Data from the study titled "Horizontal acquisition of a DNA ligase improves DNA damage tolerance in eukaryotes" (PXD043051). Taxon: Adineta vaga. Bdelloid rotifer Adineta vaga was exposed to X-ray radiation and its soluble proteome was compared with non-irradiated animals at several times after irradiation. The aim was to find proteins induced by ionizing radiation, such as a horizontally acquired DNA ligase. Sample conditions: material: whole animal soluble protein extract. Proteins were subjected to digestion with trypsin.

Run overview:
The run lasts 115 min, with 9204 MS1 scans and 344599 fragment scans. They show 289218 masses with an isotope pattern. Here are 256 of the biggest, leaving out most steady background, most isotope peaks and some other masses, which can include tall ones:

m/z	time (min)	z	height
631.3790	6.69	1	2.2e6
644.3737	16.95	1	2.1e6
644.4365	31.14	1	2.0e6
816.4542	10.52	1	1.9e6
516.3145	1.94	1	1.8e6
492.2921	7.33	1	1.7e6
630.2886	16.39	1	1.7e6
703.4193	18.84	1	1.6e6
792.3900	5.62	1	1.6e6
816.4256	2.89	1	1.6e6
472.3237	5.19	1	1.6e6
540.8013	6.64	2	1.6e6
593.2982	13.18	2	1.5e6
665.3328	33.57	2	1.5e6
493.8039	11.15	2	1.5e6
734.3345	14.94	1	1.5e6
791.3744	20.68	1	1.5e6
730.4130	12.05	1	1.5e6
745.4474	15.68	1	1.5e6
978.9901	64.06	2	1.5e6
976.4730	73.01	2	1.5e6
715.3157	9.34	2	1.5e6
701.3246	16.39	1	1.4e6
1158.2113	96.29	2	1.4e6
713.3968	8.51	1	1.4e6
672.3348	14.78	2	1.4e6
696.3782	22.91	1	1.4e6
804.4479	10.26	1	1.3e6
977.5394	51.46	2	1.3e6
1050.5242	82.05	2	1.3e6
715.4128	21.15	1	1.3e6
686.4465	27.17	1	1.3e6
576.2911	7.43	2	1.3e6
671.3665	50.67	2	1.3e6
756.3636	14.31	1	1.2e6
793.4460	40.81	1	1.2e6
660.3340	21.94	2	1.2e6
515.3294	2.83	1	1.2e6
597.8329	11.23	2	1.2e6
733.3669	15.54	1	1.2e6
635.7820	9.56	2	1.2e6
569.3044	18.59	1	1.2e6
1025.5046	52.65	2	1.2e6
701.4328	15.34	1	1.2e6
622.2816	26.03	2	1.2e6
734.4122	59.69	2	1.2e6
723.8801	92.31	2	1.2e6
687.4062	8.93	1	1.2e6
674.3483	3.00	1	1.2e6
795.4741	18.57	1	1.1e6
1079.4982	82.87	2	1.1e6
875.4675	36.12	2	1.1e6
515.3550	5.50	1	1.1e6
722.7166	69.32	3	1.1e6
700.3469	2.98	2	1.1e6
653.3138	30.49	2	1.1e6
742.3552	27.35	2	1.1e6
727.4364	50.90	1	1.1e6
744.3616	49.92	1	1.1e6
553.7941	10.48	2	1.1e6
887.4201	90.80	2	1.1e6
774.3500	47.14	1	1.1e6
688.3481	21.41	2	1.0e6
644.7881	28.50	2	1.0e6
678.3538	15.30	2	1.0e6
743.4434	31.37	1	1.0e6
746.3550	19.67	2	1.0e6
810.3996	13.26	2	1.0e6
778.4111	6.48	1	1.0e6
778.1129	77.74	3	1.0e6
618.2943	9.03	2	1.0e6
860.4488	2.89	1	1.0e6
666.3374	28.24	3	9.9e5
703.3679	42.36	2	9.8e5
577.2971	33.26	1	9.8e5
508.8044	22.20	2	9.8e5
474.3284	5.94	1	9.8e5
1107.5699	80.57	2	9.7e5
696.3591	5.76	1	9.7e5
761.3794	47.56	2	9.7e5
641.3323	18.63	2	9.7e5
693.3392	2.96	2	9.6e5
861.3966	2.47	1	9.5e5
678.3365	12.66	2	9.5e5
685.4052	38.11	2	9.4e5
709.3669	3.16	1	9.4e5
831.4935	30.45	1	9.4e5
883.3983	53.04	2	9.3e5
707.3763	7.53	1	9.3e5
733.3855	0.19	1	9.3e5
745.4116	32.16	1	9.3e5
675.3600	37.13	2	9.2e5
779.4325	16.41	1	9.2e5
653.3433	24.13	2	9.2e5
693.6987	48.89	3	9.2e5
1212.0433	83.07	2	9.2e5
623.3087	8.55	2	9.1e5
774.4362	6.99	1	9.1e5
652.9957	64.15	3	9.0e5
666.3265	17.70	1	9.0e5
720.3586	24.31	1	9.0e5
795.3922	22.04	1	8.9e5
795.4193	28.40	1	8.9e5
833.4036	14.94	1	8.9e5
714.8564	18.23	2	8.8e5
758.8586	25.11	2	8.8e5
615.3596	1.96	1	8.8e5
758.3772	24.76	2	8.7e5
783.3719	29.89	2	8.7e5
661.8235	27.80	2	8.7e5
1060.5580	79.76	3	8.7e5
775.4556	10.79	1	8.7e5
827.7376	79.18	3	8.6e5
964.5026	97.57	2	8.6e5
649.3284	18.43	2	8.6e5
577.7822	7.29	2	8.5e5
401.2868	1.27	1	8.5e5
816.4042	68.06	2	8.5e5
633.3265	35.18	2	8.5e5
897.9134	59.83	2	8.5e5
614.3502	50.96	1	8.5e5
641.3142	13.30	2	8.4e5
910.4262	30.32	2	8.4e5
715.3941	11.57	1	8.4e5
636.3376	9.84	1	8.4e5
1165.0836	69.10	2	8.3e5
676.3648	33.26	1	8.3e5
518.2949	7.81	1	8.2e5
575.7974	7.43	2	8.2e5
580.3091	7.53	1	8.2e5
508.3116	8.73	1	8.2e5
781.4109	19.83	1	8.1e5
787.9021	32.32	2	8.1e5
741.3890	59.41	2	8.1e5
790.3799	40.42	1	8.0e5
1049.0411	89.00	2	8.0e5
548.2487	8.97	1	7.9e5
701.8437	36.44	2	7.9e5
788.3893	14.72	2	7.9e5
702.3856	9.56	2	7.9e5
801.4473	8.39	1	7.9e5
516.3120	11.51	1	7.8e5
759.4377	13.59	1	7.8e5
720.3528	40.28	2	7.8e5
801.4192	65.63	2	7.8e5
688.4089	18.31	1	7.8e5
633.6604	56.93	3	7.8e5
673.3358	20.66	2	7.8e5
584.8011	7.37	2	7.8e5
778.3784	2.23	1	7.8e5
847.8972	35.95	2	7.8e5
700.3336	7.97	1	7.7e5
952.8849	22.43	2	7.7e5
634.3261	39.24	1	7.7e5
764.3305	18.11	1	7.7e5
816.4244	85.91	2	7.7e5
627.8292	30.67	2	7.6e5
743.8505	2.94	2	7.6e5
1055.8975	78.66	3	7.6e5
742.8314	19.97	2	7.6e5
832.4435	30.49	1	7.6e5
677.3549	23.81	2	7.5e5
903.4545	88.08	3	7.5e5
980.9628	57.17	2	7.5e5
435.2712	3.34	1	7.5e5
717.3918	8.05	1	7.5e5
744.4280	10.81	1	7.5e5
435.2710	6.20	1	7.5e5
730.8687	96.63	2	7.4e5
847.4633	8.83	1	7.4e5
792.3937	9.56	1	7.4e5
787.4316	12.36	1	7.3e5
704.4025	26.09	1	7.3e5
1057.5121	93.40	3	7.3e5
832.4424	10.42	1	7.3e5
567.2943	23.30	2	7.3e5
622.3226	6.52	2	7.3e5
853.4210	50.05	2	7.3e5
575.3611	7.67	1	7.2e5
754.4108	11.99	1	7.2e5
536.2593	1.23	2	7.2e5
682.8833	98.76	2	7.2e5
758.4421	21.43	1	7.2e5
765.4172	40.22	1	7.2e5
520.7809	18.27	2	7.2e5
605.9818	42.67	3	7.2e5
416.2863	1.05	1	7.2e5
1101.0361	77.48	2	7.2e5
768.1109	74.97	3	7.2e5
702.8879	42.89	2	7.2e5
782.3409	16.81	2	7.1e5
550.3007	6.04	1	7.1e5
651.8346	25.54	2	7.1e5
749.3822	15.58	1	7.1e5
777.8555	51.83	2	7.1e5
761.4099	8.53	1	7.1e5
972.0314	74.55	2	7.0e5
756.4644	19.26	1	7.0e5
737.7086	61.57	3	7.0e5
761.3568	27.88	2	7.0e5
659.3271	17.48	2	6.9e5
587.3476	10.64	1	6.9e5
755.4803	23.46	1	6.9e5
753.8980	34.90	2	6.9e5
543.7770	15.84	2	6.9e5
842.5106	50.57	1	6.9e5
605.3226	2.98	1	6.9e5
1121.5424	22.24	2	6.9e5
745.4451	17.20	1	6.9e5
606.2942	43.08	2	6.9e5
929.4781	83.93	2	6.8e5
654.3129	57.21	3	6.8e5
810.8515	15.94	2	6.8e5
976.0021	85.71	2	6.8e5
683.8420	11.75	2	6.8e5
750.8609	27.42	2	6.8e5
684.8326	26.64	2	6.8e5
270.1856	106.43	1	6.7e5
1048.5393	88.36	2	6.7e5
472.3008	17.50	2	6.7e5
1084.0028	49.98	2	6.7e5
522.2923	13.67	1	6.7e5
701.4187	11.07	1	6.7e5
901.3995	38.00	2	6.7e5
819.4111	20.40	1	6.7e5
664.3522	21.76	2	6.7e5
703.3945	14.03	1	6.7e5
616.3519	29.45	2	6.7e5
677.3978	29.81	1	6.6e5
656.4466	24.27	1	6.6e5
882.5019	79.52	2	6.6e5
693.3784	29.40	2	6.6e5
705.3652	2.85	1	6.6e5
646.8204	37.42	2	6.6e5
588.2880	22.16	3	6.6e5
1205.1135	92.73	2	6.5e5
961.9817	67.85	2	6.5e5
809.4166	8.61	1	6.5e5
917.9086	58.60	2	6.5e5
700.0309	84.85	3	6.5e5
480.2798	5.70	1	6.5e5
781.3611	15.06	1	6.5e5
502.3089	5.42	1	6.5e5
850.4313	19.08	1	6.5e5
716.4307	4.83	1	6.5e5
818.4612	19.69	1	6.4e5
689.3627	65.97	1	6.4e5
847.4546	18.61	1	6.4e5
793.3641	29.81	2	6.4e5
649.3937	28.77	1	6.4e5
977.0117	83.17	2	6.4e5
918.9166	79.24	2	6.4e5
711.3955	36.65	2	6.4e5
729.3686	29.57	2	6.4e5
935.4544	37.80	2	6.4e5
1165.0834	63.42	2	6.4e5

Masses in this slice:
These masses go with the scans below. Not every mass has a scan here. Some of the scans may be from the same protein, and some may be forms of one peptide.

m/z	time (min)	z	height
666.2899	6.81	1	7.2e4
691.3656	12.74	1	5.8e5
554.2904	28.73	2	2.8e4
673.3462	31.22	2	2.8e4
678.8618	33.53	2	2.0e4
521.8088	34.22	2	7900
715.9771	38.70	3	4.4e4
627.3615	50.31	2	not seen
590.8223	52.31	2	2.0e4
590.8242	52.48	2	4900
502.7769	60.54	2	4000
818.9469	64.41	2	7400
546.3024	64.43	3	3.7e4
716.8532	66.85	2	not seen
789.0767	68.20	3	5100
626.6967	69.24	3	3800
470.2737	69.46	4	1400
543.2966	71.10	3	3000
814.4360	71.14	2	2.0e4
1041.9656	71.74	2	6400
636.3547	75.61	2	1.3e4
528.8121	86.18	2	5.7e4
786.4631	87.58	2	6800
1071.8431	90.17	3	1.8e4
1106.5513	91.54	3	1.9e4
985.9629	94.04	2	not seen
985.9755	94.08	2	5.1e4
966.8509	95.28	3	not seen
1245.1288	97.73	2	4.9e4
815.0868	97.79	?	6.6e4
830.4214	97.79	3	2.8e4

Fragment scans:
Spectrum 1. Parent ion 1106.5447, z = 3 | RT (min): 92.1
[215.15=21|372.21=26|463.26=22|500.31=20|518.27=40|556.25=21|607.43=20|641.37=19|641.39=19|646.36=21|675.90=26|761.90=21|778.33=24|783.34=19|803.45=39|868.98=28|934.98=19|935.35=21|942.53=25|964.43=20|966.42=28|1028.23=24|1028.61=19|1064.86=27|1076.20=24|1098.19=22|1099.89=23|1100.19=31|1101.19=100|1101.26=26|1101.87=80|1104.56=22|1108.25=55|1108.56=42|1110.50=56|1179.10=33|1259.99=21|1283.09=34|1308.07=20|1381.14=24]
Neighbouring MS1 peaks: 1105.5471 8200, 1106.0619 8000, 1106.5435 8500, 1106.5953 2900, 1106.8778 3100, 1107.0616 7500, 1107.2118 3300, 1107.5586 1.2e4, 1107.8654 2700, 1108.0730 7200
Peak assignments: 518.27 -> y4, 641.39 -> b6, 783.34 -> y12^2+, 803.45 -> b14^2+, 1104.56 -> b18^2+, 1110.50 -> y9
Possible sequences: {"EILTALISEHKLEQFEYYFGQMESQQR": "possible, 60%", "other": "possible, 40%"}
Protein: a variant or close relative of Periplasmic beta-glucosidase (XAT740_LOCUS31055, A0A815GUE5, Adineta ricciae), if the peptide is right

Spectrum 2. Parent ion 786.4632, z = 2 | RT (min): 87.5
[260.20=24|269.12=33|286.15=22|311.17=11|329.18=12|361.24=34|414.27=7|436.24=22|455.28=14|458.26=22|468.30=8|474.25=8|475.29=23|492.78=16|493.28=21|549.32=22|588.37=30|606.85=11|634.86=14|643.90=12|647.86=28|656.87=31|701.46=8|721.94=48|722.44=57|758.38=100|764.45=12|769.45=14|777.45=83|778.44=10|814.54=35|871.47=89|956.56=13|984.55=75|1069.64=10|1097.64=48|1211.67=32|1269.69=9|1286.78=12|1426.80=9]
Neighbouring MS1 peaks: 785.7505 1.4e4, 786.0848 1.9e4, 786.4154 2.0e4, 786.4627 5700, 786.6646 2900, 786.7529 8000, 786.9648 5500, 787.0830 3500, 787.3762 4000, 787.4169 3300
Peak assignments: 260.20 -> y2, 269.12 -> b2-NH3, 286.15 -> b2, 311.17 -> internal-LNT-H2O, 329.18 -> internal-LNT, 361.24 -> y3, 436.24 -> b7^2+, 455.28 -> internal-DLLL, 458.26 -> y4-NH3, 475.29 -> y4, 492.78 -> b8^2+, 549.32 -> b9^2+, 588.37 -> y5, 643.90 -> y11^2+, 647.86 -> b11-H2O^2+, 656.87 -> b11^2+, 701.46 -> y6, 721.94 -> y12^2+, 722.44 -> y12^2+ iso1, 758.38 -> b6, 777.45 -> prec-H2O^2+, 814.54 -> y7, 871.47 -> b7, 956.56 -> a8, 984.55 -> b8, 1069.64 -> a9, 1097.64 -> b9, 1211.67 -> b10, 1286.78 -> y11
Possible sequences: {"ERPIFDLLLNTLK": "confident, 99%"}
Protein: Periplasmic beta-glucosidase (XAT740_LOCUS31055, A0A815GUE5, Adineta ricciae)

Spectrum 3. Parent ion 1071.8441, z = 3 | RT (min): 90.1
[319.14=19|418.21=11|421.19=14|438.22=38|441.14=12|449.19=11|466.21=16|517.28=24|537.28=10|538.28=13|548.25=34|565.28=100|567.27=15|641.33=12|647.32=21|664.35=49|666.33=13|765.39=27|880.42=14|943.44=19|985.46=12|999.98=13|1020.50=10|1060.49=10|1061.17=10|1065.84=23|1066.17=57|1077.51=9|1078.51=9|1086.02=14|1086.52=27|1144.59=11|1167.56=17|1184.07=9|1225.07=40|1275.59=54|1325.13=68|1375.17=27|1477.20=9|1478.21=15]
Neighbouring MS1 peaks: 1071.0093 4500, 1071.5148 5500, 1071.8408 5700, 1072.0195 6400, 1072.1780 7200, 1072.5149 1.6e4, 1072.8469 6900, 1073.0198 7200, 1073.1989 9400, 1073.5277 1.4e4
Peak assignments: 319.14 -> b3, 418.21 -> internal-NGFV, 438.22 -> a4, 449.19 -> b4-NH3, 466.21 -> b4, 537.28 -> a5, 548.25 -> b5-NH3, 565.28 -> b5, 641.33 -> y12^2+, 647.32 -> b6-NH3, 664.35 -> b6, 765.39 -> b7, 880.42 -> b8, 1065.84 -> prec-H2O^3+, 1066.17 -> prec-NH3^3+, 1077.51 -> y20-NH3^2+, 1086.02 -> y20^2+, 1086.52 -> y20^2+ iso1, 1144.59 -> y11, 1167.56 -> y21^2+, 1225.07 -> y22^2+, 1275.59 -> y23^2+, 1325.13 -> y24^2+
Possible sequences: {"FNGFVVTDYTSINEMVDHGIGDLQEVSAR": "probable, 90%"}
Protein: a variant or close relative of Periplasmic beta-glucosidase (XAT740_LOCUS31055, A0A815GUE5, Adineta ricciae)

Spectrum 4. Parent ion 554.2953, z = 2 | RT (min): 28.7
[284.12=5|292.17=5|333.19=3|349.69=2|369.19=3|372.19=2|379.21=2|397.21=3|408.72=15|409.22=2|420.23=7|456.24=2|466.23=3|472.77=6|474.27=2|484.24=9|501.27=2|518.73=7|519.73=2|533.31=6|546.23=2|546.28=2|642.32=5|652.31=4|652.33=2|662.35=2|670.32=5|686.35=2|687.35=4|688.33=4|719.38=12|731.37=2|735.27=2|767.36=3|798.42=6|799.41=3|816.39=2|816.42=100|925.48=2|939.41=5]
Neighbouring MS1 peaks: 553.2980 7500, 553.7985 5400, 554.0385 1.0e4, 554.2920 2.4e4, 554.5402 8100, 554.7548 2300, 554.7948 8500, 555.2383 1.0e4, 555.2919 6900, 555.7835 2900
Peak assignments: 284.12 -> internal-PGE, 292.17 -> b2, 333.19 -> y2, 372.19 -> b3-NH3, 397.21 -> internal-PGEL, 408.72 -> y7^2+, 420.23 -> y3, 472.77 -> y8^2+, 484.24 -> internal-PGELS, 533.31 -> y4, 662.35 -> y5, 670.32 -> internal-PGELSW, 719.38 -> y6, 798.42 -> y7-H2O, 799.41 -> y7-NH3, 816.42 -> y7
Possible sequences: {"YKPGELSWK": "confident, 99%"}
Protein: Periplasmic beta-glucosidase (XAT740_LOCUS31055, A0A815GUE5, Adineta ricciae)

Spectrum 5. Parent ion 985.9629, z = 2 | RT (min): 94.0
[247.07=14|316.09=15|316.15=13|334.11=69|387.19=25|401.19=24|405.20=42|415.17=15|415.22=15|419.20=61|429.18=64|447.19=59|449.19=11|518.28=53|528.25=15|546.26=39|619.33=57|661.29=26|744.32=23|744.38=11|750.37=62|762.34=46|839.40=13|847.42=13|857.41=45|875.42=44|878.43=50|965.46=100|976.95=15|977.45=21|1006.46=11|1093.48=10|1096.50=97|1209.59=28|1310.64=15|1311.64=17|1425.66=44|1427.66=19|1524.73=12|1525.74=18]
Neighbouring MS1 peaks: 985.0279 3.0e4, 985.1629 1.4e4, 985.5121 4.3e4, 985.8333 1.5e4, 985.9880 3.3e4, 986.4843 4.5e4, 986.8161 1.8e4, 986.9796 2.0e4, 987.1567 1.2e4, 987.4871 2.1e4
Peak assignments: 247.07 -> b2, 316.09 -> b3-H2O, 316.15 -> internal-N[Deamidated]SI, 334.11 -> b3, 387.19 -> y3-H2O, 405.20 -> y3, 415.22 -> internal-N[Deamidated]SIV, 419.20 -> a4, 429.18 -> b4-H2O, 447.19 -> b4, 518.28 -> y4, 528.25 -> b5-H2O, 546.26 -> b5, 619.33 -> y5, 661.29 -> b6, 744.32 -> b7-H2O, 750.37 -> y6, 762.34 -> b7, 847.42 -> a8, 857.41 -> b8-H2O, 875.42 -> b8, 878.43 -> y7, 965.46 -> y8, 976.95 -> prec-H2O^2+, 977.45 -> prec-NH3^2+, 1006.46 -> b9, 1093.48 -> b10, 1096.50 -> y9, 1209.59 -> y10, 1310.64 -> y11, 1311.64 -> y11 iso1, 1425.66 -> y12, 1524.73 -> y13, 1525.74 -> y13 iso1
Possible sequences: {"MN[Deamidated]SIVDTLMSQMTIEEK": "probable, 95%"}
Protein: Periplasmic beta-glucosidase (XAT740_LOCUS31055, A0A815GUE5, Adineta ricciae)

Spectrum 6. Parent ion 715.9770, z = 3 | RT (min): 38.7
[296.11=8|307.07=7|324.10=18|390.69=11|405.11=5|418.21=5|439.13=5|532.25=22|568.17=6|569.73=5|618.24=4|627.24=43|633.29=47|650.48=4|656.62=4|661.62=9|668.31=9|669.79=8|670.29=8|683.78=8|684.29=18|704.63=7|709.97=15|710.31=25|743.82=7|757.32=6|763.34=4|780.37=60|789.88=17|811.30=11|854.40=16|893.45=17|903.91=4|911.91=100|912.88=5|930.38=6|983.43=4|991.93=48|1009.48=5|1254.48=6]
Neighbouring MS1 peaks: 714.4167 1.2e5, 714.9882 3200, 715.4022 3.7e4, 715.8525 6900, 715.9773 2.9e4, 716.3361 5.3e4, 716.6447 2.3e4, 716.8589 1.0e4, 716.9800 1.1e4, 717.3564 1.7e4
Peak assignments: -
Possible sequences: none found

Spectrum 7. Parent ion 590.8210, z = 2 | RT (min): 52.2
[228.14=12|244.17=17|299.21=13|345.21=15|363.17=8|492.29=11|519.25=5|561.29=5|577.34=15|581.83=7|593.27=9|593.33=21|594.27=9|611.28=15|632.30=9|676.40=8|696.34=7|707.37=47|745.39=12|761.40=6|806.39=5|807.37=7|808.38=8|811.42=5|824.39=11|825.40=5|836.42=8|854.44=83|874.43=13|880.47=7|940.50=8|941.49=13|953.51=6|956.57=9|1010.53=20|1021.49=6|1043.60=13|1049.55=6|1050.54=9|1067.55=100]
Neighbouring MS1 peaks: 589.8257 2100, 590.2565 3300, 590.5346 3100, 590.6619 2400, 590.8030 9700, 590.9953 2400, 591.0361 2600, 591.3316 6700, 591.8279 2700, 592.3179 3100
Peak assignments: 228.14 -> b3, 244.17 -> y2, 345.21 -> y3, 363.17 -> internal-FNT, 492.29 -> y4, 593.33 -> y5, 707.37 -> y6, 836.42 -> b8, 854.44 -> y7, 953.51 -> y8, 1010.53 -> y9, 1049.55 -> y10-H2O, 1050.54 -> y10-NH3, 1067.55 -> y10
Possible sequences: {"IGGVFNTFTPK": "confident, 99%"}
Protein: Periplasmic beta-glucosidase (XAT740_LOCUS31055, A0A815GUE5, Adineta ricciae)

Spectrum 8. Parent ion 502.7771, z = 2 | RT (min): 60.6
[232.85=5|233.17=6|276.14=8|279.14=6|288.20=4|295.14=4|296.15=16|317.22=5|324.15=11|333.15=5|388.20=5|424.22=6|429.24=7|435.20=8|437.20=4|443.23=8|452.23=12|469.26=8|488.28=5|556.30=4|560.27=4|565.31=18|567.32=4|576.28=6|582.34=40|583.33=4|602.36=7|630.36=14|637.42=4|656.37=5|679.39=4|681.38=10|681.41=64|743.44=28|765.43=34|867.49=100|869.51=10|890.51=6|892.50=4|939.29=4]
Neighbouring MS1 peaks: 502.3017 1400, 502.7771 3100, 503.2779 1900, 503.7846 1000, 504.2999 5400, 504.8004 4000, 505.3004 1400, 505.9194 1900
Peak assignments: 295.14 -> internal-FF, 296.15 -> a2, 324.15 -> b2, 452.23 -> y3-NH3, 469.26 -> y3, 565.31 -> y4-NH3, 582.34 -> y4, 681.41 -> y5, 867.49 -> y6
Possible sequences: {"HWVLFFR": "probable, 90%"}
Protein: a variant or close relative of Periplasmic beta-glucosidase (XAT740_LOCUS31055, A0A815GUE5, Adineta ricciae)

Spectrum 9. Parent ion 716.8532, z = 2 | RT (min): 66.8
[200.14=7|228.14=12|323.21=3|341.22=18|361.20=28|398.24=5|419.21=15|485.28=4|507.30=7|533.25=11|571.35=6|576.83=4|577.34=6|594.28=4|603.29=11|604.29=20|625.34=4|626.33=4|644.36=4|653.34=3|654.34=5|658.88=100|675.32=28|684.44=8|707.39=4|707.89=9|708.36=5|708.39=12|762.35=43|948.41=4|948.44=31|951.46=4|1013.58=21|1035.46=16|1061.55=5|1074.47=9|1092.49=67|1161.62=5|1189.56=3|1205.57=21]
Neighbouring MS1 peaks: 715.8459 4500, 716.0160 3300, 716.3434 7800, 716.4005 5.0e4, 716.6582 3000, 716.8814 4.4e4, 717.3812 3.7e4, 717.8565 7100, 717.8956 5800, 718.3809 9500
Peak assignments: 228.14 -> b2, 323.21 -> b3-H2O, 341.22 -> b3, 361.20 -> y2, 398.24 -> b4, 485.28 -> b5, 533.25 -> y4, 594.28 -> y11-H2O^2+, 603.29 -> y11^2+, 604.29 -> y5, 653.34 -> b6-H2O, 675.32 -> y6, 762.35 -> y7, 948.44 -> y8, 1035.46 -> y9, 1074.47 -> y10-H2O, 1092.49 -> y10, 1205.57 -> y11
Possible sequences: {"NLIGSWSAAGDWR": "confident, 99%"}
Protein: a variant or close relative of Periplasmic beta-glucosidase (XAT740_LOCUS31055, A0A815GUE5, Adineta ricciae)
Likely co-fragmented peptide: DFRPTMLSIVPR [z=2] - 419.21 -> b3, 684.44 -> y6, 1013.58 -> y9, 1061.55 -> b9

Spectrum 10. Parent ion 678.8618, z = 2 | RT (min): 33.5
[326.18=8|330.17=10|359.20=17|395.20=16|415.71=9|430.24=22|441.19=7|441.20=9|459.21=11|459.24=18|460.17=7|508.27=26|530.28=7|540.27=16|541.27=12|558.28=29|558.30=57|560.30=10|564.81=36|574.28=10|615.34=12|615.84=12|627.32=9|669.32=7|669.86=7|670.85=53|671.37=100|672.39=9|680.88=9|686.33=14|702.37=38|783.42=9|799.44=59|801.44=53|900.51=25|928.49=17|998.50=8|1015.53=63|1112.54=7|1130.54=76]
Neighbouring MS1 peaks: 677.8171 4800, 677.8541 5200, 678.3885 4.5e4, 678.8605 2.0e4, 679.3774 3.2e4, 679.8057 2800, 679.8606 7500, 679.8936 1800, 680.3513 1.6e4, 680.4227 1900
Peak assignments: 359.20 -> y3, 430.24 -> y4, 460.17 -> internal-DSEQ, 508.27 -> y9^2+, 530.28 -> a5, 540.27 -> b5-H2O, 541.27 -> y5-NH3, 558.28 -> b5, 558.30 -> y5, 669.32 -> b6-NH3, 669.86 -> prec-H2O^2+, 686.33 -> b6, 799.44 -> y7, 928.49 -> y8, 998.50 -> b9, 1015.53 -> y9, 1112.54 -> y10-H2O, 1130.54 -> y10
Possible sequences: {"LIDSEQIQASPR": "confident, 99%"}
Protein: a variant or close relative of Periplasmic beta-glucosidase (XAT740_LOCUS31055, A0A815GUE5, Adineta ricciae)
Likely co-fragmented peptide: ETIDVVKDHFR [z=2] - 459.21 -> b4, 459.24 -> y3, 574.28 -> y4, 702.37 -> y5, 801.44 -> y6, 900.51 -> y7

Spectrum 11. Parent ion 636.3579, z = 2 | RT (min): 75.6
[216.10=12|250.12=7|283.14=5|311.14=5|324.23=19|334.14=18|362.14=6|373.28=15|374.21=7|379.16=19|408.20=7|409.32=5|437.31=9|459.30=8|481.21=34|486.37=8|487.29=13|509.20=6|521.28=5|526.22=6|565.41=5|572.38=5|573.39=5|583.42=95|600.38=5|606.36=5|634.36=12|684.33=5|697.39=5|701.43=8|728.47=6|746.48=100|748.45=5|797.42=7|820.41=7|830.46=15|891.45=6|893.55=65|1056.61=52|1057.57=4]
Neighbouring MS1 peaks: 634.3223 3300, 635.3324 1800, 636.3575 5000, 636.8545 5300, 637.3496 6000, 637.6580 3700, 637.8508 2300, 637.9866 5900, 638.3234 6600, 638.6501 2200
Peak assignments: 216.10 -> b2, 283.14 -> internal-YF-CO, 311.14 -> internal-YF, 324.23 -> internal-PLL, 362.14 -> b3-NH3, 373.28 -> y3, 374.21 -> internal-YPL, 379.16 -> b3, 408.20 -> internal-FYP, 437.31 -> internal-PLLL, 486.37 -> y4, 487.29 -> internal-YPLL, 509.20 -> b4-NH3, 521.28 -> internal-FYPL, 526.22 -> b4, 583.42 -> y5, 746.48 -> y6, 893.55 -> y7, 1056.61 -> y8
Possible sequences: {"TNYFYPLLLK": "confident, 99%"}
Protein: Periplasmic beta-glucosidase (XAT740_LOCUS31055, A0A815GUE5, Adineta ricciae)

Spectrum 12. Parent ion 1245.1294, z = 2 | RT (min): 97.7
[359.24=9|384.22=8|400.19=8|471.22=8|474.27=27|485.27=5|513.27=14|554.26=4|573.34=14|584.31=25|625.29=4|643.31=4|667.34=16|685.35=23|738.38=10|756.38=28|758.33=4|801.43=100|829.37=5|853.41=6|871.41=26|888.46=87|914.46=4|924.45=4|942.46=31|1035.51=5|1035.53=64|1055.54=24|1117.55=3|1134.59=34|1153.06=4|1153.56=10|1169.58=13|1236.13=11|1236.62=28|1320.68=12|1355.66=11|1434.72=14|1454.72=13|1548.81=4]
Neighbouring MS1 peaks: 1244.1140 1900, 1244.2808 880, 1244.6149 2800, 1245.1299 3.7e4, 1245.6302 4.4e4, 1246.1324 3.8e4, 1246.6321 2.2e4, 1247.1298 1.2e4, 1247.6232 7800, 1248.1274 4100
Peak assignments: -
Possible sequences: none found

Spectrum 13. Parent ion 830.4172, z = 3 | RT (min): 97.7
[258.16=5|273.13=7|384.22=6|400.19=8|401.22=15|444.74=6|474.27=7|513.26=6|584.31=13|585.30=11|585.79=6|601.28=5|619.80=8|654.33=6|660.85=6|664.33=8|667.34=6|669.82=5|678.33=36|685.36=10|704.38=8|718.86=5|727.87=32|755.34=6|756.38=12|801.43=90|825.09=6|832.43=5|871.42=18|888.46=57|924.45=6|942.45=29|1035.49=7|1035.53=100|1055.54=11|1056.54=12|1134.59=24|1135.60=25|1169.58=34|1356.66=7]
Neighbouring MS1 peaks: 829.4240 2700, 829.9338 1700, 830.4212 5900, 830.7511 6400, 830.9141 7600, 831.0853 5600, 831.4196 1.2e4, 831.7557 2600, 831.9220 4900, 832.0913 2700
Peak assignments: -
Possible sequences: unassigned

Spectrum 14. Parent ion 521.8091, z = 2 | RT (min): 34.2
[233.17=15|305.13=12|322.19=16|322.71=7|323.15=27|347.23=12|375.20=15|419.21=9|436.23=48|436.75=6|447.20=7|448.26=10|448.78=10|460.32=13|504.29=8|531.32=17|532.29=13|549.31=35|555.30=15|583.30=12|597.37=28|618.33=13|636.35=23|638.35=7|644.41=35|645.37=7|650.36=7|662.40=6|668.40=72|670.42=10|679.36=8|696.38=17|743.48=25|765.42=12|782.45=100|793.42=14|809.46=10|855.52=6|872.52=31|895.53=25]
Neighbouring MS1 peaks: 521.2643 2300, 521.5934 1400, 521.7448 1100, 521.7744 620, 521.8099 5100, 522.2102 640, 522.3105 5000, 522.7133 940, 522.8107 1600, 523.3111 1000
Peak assignments: 233.17 -> a2, 322.19 -> internal-AHL, 323.15 -> internal-NAH, 347.23 -> y3, 375.20 -> b3, 436.23 -> internal-LNAH, 460.32 -> y4, 555.30 -> a5, 583.30 -> b5, 597.37 -> y5, 668.40 -> y6, 679.36 -> b6-NH3, 696.38 -> b6, 765.42 -> y7-NH3, 782.45 -> y7, 809.46 -> b7, 895.53 -> y8
Possible sequences: {"FLNAHLLSK": "confident, 99%"}
Protein: Periplasmic beta-glucosidase (XAT740_LOCUS31055, A0A815GUE5, Adineta ricciae)

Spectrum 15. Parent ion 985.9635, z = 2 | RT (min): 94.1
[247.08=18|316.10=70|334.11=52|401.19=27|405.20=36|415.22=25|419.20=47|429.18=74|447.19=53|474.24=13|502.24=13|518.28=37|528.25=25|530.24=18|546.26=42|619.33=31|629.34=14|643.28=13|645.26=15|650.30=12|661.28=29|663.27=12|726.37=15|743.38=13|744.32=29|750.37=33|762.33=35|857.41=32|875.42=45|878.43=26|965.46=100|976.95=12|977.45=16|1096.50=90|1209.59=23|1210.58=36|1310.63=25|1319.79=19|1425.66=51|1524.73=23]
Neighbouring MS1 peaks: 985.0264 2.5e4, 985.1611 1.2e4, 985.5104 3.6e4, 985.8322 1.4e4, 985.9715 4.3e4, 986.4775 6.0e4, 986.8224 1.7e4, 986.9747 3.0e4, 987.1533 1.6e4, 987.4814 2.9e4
The same precursor as scan 5 and at about the same time. The peaks in common include that scan's y6, y7, y8, y9, y10, y11, y12 and y13.
Peak assignments: 247.08 -> b2, 316.10 -> b3-H2O, 334.11 -> b3, 405.20 -> y3, 415.22 -> internal-N[Deamidated]SIV, 419.20 -> a4, 429.18 -> b4-H2O, 447.19 -> b4, 474.24 -> y8-H2O^2+, 518.28 -> y4, 528.25 -> b5-H2O, 546.26 -> b5, 619.33 -> y5, 643.28 -> b6-H2O, 661.28 -> b6, 744.32 -> b7-H2O, 750.37 -> y6, 762.33 -> b7, 857.41 -> b8-H2O, 875.42 -> b8, 878.43 -> y7, 965.46 -> y8, 976.95 -> prec-H2O^2+, 977.45 -> prec-NH3^2+, 1096.50 -> y9, 1209.59 -> y10, 1310.63 -> y11, 1425.66 -> y12, 1524.73 -> y13
Possible sequences: {"MN[Deamidated]SIVDTLMSQMTIEEK": "probable, 90%"}
Protein: Periplasmic beta-glucosidase (XAT740_LOCUS31055, A0A815GUE5, Adineta ricciae)

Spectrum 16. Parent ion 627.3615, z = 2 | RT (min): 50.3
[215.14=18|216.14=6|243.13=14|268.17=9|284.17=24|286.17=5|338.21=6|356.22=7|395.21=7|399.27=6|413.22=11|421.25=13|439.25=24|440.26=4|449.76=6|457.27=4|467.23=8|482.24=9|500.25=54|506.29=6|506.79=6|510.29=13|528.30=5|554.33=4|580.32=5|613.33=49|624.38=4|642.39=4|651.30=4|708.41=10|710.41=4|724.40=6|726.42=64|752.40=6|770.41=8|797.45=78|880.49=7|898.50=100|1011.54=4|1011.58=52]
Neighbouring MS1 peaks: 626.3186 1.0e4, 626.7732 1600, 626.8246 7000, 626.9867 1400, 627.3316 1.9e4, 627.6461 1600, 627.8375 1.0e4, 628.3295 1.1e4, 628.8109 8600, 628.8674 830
Peak assignments: 215.14 -> a2, 243.13 -> b2, 268.17 -> internal-LTA-H2O, 284.17 -> y2, 286.17 -> internal-LTA, 338.21 -> b3-H2O, 356.22 -> b3, 395.21 -> y3-H2O, 413.22 -> y3, 439.25 -> b4-H2O, 449.76 -> y8^2+, 457.27 -> b4, 482.24 -> y4-H2O, 500.25 -> y4, 506.29 -> y9^2+, 506.79 -> y9^2+ iso1, 510.29 -> b5-H2O, 528.30 -> b5, 554.33 -> y10-NH3^2+, 613.33 -> y5, 708.41 -> y6-H2O, 726.42 -> y6, 797.45 -> y7, 880.49 -> y8-H2O, 898.50 -> y8, 1011.58 -> y9
Possible sequences: {"EILTALISEHK": "confident, 99%"}
Protein: Periplasmic beta-glucosidase (XAT740_LOCUS31055, A0A815GUE5, Adineta ricciae)

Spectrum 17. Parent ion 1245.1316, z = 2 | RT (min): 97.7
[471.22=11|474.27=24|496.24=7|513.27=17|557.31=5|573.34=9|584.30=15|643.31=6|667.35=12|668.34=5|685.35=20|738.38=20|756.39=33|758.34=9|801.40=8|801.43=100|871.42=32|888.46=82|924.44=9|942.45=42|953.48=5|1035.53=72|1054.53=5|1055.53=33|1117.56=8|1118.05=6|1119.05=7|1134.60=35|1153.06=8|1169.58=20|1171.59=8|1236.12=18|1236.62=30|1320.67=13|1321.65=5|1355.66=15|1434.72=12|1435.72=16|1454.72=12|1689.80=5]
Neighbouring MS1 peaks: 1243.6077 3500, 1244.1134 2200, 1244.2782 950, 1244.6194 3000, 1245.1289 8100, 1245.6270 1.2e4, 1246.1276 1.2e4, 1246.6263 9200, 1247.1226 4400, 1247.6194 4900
Peak assignments: -
Possible sequences: unassigned

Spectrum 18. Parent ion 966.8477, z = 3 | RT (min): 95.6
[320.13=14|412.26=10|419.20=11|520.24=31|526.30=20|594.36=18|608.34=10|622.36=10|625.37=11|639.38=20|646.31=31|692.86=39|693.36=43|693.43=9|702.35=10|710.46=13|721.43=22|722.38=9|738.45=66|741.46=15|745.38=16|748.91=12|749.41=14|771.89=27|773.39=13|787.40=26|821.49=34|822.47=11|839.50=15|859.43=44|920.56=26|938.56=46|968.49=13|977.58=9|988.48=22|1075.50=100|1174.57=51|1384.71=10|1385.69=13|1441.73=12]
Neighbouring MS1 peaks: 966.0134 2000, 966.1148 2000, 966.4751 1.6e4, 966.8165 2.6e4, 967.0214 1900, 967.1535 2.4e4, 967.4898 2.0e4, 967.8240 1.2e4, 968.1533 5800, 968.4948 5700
Peak assignments: 320.13 -> internal-GFD, 412.26 -> b4, 419.20 -> internal-VGFD, 526.30 -> b5, 622.36 -> b6-NH3, 639.38 -> b6, 646.31 -> y5, 692.86 -> y12^2+, 693.36 -> y12^2+ iso1, 710.46 -> a7, 721.43 -> b7-NH3, 738.45 -> b7, 745.38 -> y6, 771.89 -> y14^2+, 821.49 -> b8-H2O, 822.47 -> b8-NH3, 839.50 -> b8, 859.43 -> y7, 920.56 -> b9-H2O, 938.56 -> b9, 977.58 -> b10-H2O, 988.48 -> y8, 1075.50 -> y9, 1174.57 -> y10, 1384.71 -> y12, 1441.73 -> y13
Possible sequences: {"IGQLNLVTVGFDVTGPIVSENVDENIR": "confident, 99%"}
Protein: Periplasmic beta-glucosidase (XAT740_LOCUS31055, A0A815GUE5, Adineta ricciae)

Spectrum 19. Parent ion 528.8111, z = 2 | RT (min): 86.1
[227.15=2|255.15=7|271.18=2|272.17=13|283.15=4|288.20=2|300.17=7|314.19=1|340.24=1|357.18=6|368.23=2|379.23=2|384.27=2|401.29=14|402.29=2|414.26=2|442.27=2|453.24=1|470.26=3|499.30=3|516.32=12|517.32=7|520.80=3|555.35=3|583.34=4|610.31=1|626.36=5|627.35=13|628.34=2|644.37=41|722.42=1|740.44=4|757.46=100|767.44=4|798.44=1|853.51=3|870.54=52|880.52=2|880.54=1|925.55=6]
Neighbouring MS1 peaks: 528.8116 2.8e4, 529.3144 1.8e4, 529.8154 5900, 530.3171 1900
Peak assignments: 271.18 -> y2-NH3, 272.17 -> a2, 288.20 -> y2, 300.17 -> b2, 357.18 -> internal-LQD, 379.23 -> y6^2+, 401.29 -> y3, 470.26 -> internal-LLQD, 499.30 -> y4-NH3, 516.32 -> y4, 626.36 -> y5-H2O, 627.35 -> y5-NH3, 644.37 -> y5, 740.44 -> y6-NH3, 757.46 -> y6, 853.51 -> y7-NH3, 870.54 -> y7
Possible sequences: {"WLLQDLLR": "confident, 99%"}
Protein: Periplasmic beta-glucosidase (XAT740_LOCUS31055, A0A815GUE5, Adineta ricciae)

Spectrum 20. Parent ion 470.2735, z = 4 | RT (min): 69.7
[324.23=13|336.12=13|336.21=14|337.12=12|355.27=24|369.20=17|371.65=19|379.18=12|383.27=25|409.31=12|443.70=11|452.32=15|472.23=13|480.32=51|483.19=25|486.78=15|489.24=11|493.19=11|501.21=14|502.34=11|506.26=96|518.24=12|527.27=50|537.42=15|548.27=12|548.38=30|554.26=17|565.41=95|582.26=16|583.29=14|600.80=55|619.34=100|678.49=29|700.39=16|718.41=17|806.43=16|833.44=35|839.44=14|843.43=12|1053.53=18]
Peak assignments: 324.23 -> internal-IPL, 355.27 -> b3, 369.20 -> y3, 452.32 -> b4, 506.26 -> y4, 527.27 -> y9^2+, 537.42 -> a5, 548.38 -> b5-NH3, 565.41 -> b5, 600.80 -> y10^2+, 619.34 -> y5, 678.49 -> b6, 718.41 -> y6, 833.44 -> y7, 1053.53 -> y9
Possible sequences: {"LKIPLIFGYDVIHGHR": "confident, 99%"}
Protein: Periplasmic beta-glucosidase (XAT740_LOCUS31055, A0A815GUE5, Adineta ricciae)

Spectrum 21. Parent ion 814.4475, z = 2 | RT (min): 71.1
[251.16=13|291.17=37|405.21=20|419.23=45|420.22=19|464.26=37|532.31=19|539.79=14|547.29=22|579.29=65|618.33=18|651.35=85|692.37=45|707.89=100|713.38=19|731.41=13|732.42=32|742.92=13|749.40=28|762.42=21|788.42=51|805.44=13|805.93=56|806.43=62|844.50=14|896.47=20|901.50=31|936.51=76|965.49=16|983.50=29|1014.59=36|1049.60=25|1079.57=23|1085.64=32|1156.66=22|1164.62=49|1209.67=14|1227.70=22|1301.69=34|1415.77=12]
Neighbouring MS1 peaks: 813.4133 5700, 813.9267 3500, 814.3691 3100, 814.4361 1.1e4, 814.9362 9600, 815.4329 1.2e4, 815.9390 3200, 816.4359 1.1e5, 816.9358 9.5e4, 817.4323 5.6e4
Peak assignments: 291.17 -> y3, 405.21 -> internal-LGFS, 419.23 -> y4, 464.26 -> b4, 532.31 -> y5, 539.79 -> b10-H2O^2+, 579.29 -> b5, 651.35 -> y12^2+, 692.37 -> b6, 707.89 -> y13^2+, 732.42 -> y7, 749.40 -> b7, 805.44 -> prec-H2O^2+, 805.93 -> prec-NH3^2+, 806.43 -> prec-NH3^2+ iso1, 896.47 -> b8, 936.51 -> y9, 965.49 -> b9-H2O, 983.50 -> b9, 1049.60 -> y10, 1079.57 -> b10-NH3, 1164.62 -> y11, 1209.67 -> b11, 1301.69 -> y12
Possible sequences: {"NVLHDLGFSLIQSGK": "confident, 99%"}
Protein: a variant or close relative of Periplasmic beta-glucosidase (XAT740_LOCUS31055, A0A815GUE5, Adineta ricciae)

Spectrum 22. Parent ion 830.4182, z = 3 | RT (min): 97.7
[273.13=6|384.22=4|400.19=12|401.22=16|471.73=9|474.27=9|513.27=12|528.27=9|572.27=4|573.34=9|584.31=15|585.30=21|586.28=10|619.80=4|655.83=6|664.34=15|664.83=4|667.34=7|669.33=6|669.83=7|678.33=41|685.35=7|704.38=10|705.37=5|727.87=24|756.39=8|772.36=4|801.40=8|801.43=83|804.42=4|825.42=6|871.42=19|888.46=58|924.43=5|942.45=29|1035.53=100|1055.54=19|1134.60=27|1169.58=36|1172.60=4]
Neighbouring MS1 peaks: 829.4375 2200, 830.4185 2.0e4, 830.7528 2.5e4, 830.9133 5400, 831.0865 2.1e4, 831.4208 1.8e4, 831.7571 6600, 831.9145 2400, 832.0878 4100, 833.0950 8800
Peak assignments: -
Possible sequences: unassigned

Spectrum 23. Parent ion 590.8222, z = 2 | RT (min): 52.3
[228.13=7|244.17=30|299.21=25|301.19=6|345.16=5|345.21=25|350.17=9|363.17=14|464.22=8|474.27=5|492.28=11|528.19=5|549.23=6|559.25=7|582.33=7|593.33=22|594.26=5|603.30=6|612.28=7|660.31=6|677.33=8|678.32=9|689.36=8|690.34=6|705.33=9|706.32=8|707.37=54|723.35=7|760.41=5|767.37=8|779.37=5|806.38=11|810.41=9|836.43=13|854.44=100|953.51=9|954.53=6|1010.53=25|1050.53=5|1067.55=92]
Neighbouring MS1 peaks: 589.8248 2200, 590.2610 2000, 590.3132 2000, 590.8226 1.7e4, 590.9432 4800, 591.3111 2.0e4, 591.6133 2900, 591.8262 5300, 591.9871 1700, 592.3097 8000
Same precursor as scan 7 and at about the same time. Recurring here: scan 7's y3, y4, y5, y6, y7, y8, y9 and y10.
Peak assignments: 228.13 -> b3, 244.17 -> y2, 345.16 -> internal-FNT-H2O, 345.21 -> y3, 350.17 -> internal-TFT, 363.17 -> internal-FNT, 464.22 -> internal-NTFT, 474.27 -> b5, 492.28 -> y4, 593.33 -> y5, 689.36 -> b7, 707.37 -> y6, 836.43 -> b8, 854.44 -> y7, 953.51 -> y8, 1010.53 -> y9, 1050.53 -> y10-NH3, 1067.55 -> y10
Possible sequences: {"IGGVFNTFTPK": "confident, 99%"}
Protein: Periplasmic beta-glucosidase (XAT740_LOCUS31055, A0A815GUE5, Adineta ricciae)

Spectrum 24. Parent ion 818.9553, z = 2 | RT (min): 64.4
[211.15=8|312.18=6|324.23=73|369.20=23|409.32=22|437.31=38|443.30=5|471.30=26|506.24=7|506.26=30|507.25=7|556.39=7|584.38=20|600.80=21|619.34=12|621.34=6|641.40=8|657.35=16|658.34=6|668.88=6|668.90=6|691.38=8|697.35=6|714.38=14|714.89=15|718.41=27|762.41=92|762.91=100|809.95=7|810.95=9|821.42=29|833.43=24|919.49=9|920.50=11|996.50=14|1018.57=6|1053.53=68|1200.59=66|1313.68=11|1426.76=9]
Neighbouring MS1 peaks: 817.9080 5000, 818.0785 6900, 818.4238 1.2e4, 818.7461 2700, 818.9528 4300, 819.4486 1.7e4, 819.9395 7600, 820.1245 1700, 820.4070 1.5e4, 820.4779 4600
Against scan 20, the neutral mass is about 241.17 Da lighter. Shared peaks include that scan's y3, y4, y5, y6, y7, y9 and y10^2+. Moved by the same mass: scan 20's b5 to 324.23 (b3 here), b6 to 437.31 (b4 here).
Peak assignments: 211.15 -> b2, 312.18 -> y2, 324.23 -> b3, 369.20 -> y3, 409.32 -> a4, 437.31 -> b4, 471.30 -> internal-PLIF, 506.26 -> y4, 556.39 -> a5, 584.38 -> b5, 600.80 -> y10^2+, 619.34 -> y5, 641.40 -> b6, 657.35 -> y11^2+, 691.38 -> internal-PLIFGY, 718.41 -> y6, 762.41 -> y13^2+, 762.91 -> y13^2+ iso1, 809.95 -> prec-H2O^2+, 833.43 -> y7, 919.49 -> b8, 996.50 -> y8, 1018.57 -> b9, 1053.53 -> y9, 1200.59 -> y10, 1313.68 -> y11, 1426.76 -> y12
Possible sequences: {"IPLIFGYDVIHGHR": "confident, 99%"}
Protein: Periplasmic beta-glucosidase (XAT740_LOCUS31055, A0A815GUE5, Adineta ricciae)

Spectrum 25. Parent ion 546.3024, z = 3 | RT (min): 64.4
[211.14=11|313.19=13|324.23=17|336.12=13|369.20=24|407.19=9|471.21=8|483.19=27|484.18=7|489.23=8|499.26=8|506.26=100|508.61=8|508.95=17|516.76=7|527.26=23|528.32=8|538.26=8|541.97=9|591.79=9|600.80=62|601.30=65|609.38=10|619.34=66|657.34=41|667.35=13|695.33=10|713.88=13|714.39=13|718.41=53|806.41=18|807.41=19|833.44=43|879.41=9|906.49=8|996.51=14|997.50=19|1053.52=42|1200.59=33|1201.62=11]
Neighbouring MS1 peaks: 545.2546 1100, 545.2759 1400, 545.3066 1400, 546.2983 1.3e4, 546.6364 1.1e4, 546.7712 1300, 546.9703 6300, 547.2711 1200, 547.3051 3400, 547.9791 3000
Same neutral mass as scan 24, at another charge and at about the same time. Recurring here: scan 24's y5, y6, y7, y8, y9, y10, y10^2+ and y11^2+.
Peak assignments: 211.14 -> b2, 324.23 -> b3, 369.20 -> y3, 483.19 -> internal-FGYD, 489.23 -> y4-NH3, 506.26 -> y4, 508.61 -> y13^3+, 527.26 -> y9^2+, 528.32 -> internal-PLIFG, 591.79 -> y10-H2O^2+, 600.80 -> y10^2+, 601.30 -> y10^2+ iso1, 619.34 -> y5, 657.34 -> y11^2+, 713.88 -> y12^2+, 714.39 -> y12^2+ iso1, 718.41 -> y6, 833.44 -> y7, 996.51 -> y8, 1053.52 -> y9, 1200.59 -> y10
Possible sequences: {"IPLIFGYDVIHGHR": "confident, 99%"}
Protein: Periplasmic beta-glucosidase (XAT740_LOCUS31055, A0A815GUE5, Adineta ricciae)

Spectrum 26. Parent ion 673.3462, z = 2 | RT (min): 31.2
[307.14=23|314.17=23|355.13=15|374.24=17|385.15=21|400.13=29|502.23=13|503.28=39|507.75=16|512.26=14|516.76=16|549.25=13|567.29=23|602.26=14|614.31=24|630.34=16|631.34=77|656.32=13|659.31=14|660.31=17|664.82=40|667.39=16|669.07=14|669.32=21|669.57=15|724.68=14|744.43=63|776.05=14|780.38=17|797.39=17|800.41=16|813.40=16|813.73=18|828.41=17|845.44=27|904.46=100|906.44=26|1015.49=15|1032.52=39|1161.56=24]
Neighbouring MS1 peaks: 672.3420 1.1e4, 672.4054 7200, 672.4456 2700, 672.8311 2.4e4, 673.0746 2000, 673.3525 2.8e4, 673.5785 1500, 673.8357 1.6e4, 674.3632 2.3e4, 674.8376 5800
Peak assignments: 314.17 -> b3, 503.28 -> y4, 507.75 -> y8-H2O^2+, 516.76 -> y8^2+, 602.26 -> b5, 614.31 -> y5-NH3, 631.34 -> y5, 744.43 -> y6, 904.46 -> y7, 1015.49 -> y8-NH3, 1032.52 -> y8, 1161.56 -> y9
Possible sequences: {"LAEQC[Carbamidomethyl]IQE[Methyl]NVK": "possible, 55%", "LAEQC[Carbamidomethyl]IQENVK[Methyl]": "unlikely, 15%", "other": "unlikely, 30%"}
Protein: a variant or close relative of Periplasmic beta-glucosidase (XAT740_LOCUS31055, A0A815GUE5, Adineta ricciae), if the peptide is right

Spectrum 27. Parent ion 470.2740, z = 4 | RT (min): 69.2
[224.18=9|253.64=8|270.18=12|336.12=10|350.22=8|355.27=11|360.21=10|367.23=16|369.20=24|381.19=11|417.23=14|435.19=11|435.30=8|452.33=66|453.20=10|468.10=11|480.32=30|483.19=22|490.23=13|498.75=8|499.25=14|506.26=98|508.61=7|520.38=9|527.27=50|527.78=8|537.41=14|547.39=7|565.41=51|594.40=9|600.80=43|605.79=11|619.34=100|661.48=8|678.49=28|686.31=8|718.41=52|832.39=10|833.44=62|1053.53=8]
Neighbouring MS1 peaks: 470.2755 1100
Same precursor as scan 20 and at about the same time. Shared peaks include scan 20's y3, y4, y5, y6, y7, y9, y9^2+ and y10^2+.
Peak assignments: 224.18 -> b2-H2O, 253.64 -> y4^2+, 336.12 -> internal-GYD, 350.22 -> internal-VIH, 355.27 -> b3, 369.20 -> y3, 417.23 -> y7^2+, 435.30 -> b4-NH3, 452.33 -> b4, 483.19 -> internal-FGYD, 490.23 -> y8-NH3^2+, 498.75 -> y8^2+, 506.26 -> y4, 508.61 -> y13^3+, 527.27 -> y9^2+, 537.41 -> a5, 547.39 -> b5-H2O, 565.41 -> b5, 600.80 -> y10^2+, 619.34 -> y5, 678.49 -> b6, 718.41 -> y6, 833.44 -> y7, 1053.53 -> y9
Possible sequences: {"LKIPLIFGYDVIHGHR": "confident, 99%"}
Protein: Periplasmic beta-glucosidase (XAT740_LOCUS31055, A0A815GUE5, Adineta ricciae)

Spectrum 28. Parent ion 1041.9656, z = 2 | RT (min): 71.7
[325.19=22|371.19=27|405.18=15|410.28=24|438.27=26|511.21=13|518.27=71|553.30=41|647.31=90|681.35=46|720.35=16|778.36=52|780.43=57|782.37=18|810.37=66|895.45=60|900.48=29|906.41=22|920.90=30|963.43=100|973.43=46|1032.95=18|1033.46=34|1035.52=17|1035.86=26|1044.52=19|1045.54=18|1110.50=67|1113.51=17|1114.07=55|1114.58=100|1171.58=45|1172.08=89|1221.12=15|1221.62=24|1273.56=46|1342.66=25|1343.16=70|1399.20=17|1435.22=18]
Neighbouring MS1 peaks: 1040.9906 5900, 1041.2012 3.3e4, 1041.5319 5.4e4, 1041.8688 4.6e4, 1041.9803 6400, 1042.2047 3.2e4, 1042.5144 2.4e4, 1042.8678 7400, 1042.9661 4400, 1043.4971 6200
Peak assignments: 371.19 -> b3, 405.18 -> internal-EQF, 647.31 -> b5, 778.36 -> y6, 782.37 -> a6, 810.37 -> b6, 906.41 -> y7, 920.90 -> y14^2+, 963.43 -> y8, 973.43 -> b7, 1032.95 -> prec-H2O^2+, 1033.46 -> prec-NH3^2+, 1110.50 -> y9, 1273.56 -> y10
Possible sequences: {"LEQFEYYFGQMESQQR": "confident, 99%"}
Protein: a variant or close relative of Periplasmic beta-glucosidase (XAT740_LOCUS31055, A0A815GUE5, Adineta ricciae)

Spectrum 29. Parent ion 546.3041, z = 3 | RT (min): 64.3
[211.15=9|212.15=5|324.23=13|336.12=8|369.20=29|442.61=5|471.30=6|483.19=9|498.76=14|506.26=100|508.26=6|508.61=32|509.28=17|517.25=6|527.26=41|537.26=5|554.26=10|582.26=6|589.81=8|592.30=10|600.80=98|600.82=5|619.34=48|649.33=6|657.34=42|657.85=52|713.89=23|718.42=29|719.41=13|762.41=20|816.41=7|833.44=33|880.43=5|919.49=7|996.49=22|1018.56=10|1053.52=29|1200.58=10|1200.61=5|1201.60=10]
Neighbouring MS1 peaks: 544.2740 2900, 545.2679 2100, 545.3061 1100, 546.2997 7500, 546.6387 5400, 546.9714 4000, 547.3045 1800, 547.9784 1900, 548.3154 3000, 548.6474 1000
Same precursor as scan 25 and at about the same time. Recurring here: scan 25's y8, y9, y9^2+, y10, y10^2+, y11^2+, y12^2+ and y13^3+.
Peak assignments: 211.15 -> b2, 324.23 -> b3, 336.12 -> internal-GYD, 369.20 -> y3, 471.30 -> internal-PLIF, 483.19 -> internal-FGYD, 498.76 -> y8^2+, 506.26 -> y4, 508.61 -> y13^3+, 527.26 -> y9^2+, 600.80 -> y10^2+, 619.34 -> y5, 657.34 -> y11^2+, 657.85 -> y11^2+ iso1, 713.89 -> y12^2+, 718.42 -> y6, 762.41 -> y13^2+, 816.41 -> y7-NH3, 833.44 -> y7, 919.49 -> b8, 996.49 -> y8, 1018.56 -> b9, 1053.52 -> y9, 1200.58 -> y10, 1201.60 -> y10 iso1
Possible sequences: {"IPLIFGYDVIHGHR": "confident, 99%"}
Protein: Periplasmic beta-glucosidase (XAT740_LOCUS31055, A0A815GUE5, Adineta ricciae)

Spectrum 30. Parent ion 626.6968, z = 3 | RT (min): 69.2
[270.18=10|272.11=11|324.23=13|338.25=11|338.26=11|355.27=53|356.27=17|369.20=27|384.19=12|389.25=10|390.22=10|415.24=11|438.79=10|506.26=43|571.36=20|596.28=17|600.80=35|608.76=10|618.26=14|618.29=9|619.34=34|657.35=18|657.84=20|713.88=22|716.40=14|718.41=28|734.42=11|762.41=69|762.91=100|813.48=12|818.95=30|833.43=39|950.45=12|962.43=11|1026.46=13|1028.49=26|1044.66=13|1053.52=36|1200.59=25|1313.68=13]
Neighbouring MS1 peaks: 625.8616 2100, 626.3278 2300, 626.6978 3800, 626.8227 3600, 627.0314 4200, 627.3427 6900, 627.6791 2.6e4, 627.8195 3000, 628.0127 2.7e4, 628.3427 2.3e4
The same neutral mass as scan 27, in a different charge state and at about the same time. Shared peaks include that scan's b3, y3, y4, y5, y6, y7, y9 and y10^2+.
Peak assignments: 324.23 -> internal-IPL, 338.25 -> b3-NH3, 355.27 -> b3, 369.20 -> y3, 506.26 -> y4, 600.80 -> y10^2+, 619.34 -> y5, 657.35 -> y11^2+, 713.88 -> y12^2+, 718.41 -> y6, 762.41 -> y13^2+, 762.91 -> y13^2+ iso1, 818.95 -> y14^2+, 833.43 -> y7, 1053.52 -> y9, 1200.59 -> y10, 1313.68 -> y11
Possible sequences: {"LKIPLIFGYDVIHGHR": "confident, 99%"}
Protein: Periplasmic beta-glucosidase (XAT740_LOCUS31055, A0A815GUE5, Adineta ricciae)

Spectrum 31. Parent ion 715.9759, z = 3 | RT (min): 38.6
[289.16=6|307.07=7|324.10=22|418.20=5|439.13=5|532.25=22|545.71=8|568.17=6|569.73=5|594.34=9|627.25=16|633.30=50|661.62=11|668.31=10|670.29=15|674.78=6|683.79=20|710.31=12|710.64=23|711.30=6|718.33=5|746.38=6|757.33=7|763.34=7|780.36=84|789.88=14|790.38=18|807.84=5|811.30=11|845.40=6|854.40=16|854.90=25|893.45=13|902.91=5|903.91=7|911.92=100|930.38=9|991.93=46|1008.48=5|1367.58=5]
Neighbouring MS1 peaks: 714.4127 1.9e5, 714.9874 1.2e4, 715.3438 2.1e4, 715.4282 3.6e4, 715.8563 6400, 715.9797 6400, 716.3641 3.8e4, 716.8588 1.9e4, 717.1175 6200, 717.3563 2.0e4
Peak assignments: -
Possible sequences: not identified

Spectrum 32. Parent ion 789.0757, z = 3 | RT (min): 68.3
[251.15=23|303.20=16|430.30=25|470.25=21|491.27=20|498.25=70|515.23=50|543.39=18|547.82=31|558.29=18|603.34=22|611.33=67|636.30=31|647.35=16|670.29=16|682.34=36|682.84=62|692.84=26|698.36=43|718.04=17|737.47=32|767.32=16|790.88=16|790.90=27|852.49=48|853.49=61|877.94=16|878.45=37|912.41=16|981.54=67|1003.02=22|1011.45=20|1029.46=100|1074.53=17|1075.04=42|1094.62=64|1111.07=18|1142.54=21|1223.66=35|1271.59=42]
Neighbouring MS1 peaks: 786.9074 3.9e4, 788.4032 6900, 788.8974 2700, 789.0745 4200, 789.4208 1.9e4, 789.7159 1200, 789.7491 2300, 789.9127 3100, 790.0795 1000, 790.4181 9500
Peak assignments: 491.27 -> y8^2+, 515.23 -> b4, 547.82 -> y9^2+, 603.34 -> y10-H2O^2+, 636.30 -> b11^2+, 692.84 -> b12^2+, 981.54 -> y8, 1011.45 -> b9-H2O, 1029.46 -> b9, 1094.62 -> y9, 1142.54 -> b10, 1223.66 -> y10, 1271.59 -> b11
Possible sequences: {"C[Pyro-carbamidomethyl]KRSITDANIEIIHIQSDLR": "unlikely, 25%", "other": "likely, 75%"}
Protein: a variant or close relative of Periplasmic beta-glucosidase (XAT740_LOCUS31055, A0A815GUE5, Adineta ricciae), if the peptide is right

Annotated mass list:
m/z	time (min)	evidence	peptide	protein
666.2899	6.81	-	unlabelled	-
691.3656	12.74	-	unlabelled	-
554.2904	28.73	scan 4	YKPGELSWK	Periplasmic beta-glucosidase (A0A815GUE5)
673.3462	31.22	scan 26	LAEQC[Carbamidomethyl]IQE[Methyl]NVK (uncertain)	a variant or close relative of Periplasmic beta-glucosidase (A0A815GUE5), if the peptide is right
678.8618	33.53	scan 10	LIDSEQIQASPR	a variant or close relative of Periplasmic beta-glucosidase (A0A815GUE5)
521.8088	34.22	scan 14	FLNAHLLSK	Periplasmic beta-glucosidase (A0A815GUE5)
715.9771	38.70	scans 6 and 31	unlabelled	-
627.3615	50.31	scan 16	EILTALISEHK	Periplasmic beta-glucosidase (A0A815GUE5)
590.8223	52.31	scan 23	IGGVFNTFTPK	Periplasmic beta-glucosidase (A0A815GUE5)
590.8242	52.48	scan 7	IGGVFNTFTPK	Periplasmic beta-glucosidase (A0A815GUE5)
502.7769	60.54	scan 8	HWVLFFR	a variant or close relative of Periplasmic beta-glucosidase (A0A815GUE5)
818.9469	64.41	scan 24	IPLIFGYDVIHGHR	Periplasmic beta-glucosidase (A0A815GUE5)
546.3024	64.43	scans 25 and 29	IPLIFGYDVIHGHR	Periplasmic beta-glucosidase (A0A815GUE5)
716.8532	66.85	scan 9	NLIGSWSAAGDWR	a variant or close relative of Periplasmic beta-glucosidase (A0A815GUE5)
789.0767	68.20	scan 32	C[Pyro-carbamidomethyl]KRSITDANIEIIHIQSDLR (only a guess)	a variant or close relative of Periplasmic beta-glucosidase (A0A815GUE5), if the peptide is right
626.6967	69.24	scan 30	LKIPLIFGYDVIHGHR	Periplasmic beta-glucosidase (A0A815GUE5)
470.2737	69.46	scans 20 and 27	LKIPLIFGYDVIHGHR	Periplasmic beta-glucosidase (A0A815GUE5)
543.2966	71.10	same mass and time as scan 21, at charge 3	NVLHDLGFSLIQSGK	a variant or close relative of Periplasmic beta-glucosidase (A0A815GUE5)
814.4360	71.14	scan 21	NVLHDLGFSLIQSGK	a variant or close relative of Periplasmic beta-glucosidase (A0A815GUE5)
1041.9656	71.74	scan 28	LEQFEYYFGQMESQQR	a variant or close relative of Periplasmic beta-glucosidase (A0A815GUE5)
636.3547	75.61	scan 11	TNYFYPLLLK	Periplasmic beta-glucosidase (A0A815GUE5)
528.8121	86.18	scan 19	WLLQDLLR	Periplasmic beta-glucosidase (A0A815GUE5)
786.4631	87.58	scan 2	ERPIFDLLLNTLK	Periplasmic beta-glucosidase (A0A815GUE5)
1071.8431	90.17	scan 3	FNGFVVTDYTSINEMVDHGIGDLQEVSAR	a variant or close relative of Periplasmic beta-glucosidase (A0A815GUE5)
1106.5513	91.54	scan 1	EILTALISEHKLEQFEYYFGQMESQQR (uncertain)	a variant or close relative of Periplasmic beta-glucosidase (A0A815GUE5), if the peptide is right
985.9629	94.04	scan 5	MN[Deamidated]SIVDTLMSQMTIEEK	Periplasmic beta-glucosidase (A0A815GUE5)
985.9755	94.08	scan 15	MN[Deamidated]SIVDTLMSQMTIEEK	Periplasmic beta-glucosidase (A0A815GUE5)
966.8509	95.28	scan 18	IGQLNLVTVGFDVTGPIVSENVDENIR	Periplasmic beta-glucosidase (A0A815GUE5)
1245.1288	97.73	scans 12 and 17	unlabelled	-
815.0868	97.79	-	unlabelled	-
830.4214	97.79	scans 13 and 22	unlabelled	-

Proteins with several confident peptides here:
- Scans 2, 3, 4, 5, 7, 8, 9, 10, 11, 14, 15, 16, 18, 19, 20, 21, 23, 24, 25, 27, 28, 29 and 30: 17 peptides of Periplasmic beta-glucosidase (XAT740_LOCUS31055, A0A815GUE5, Adineta ricciae) or of its close relatives. Scans 1, 26 and 32 may belong here too.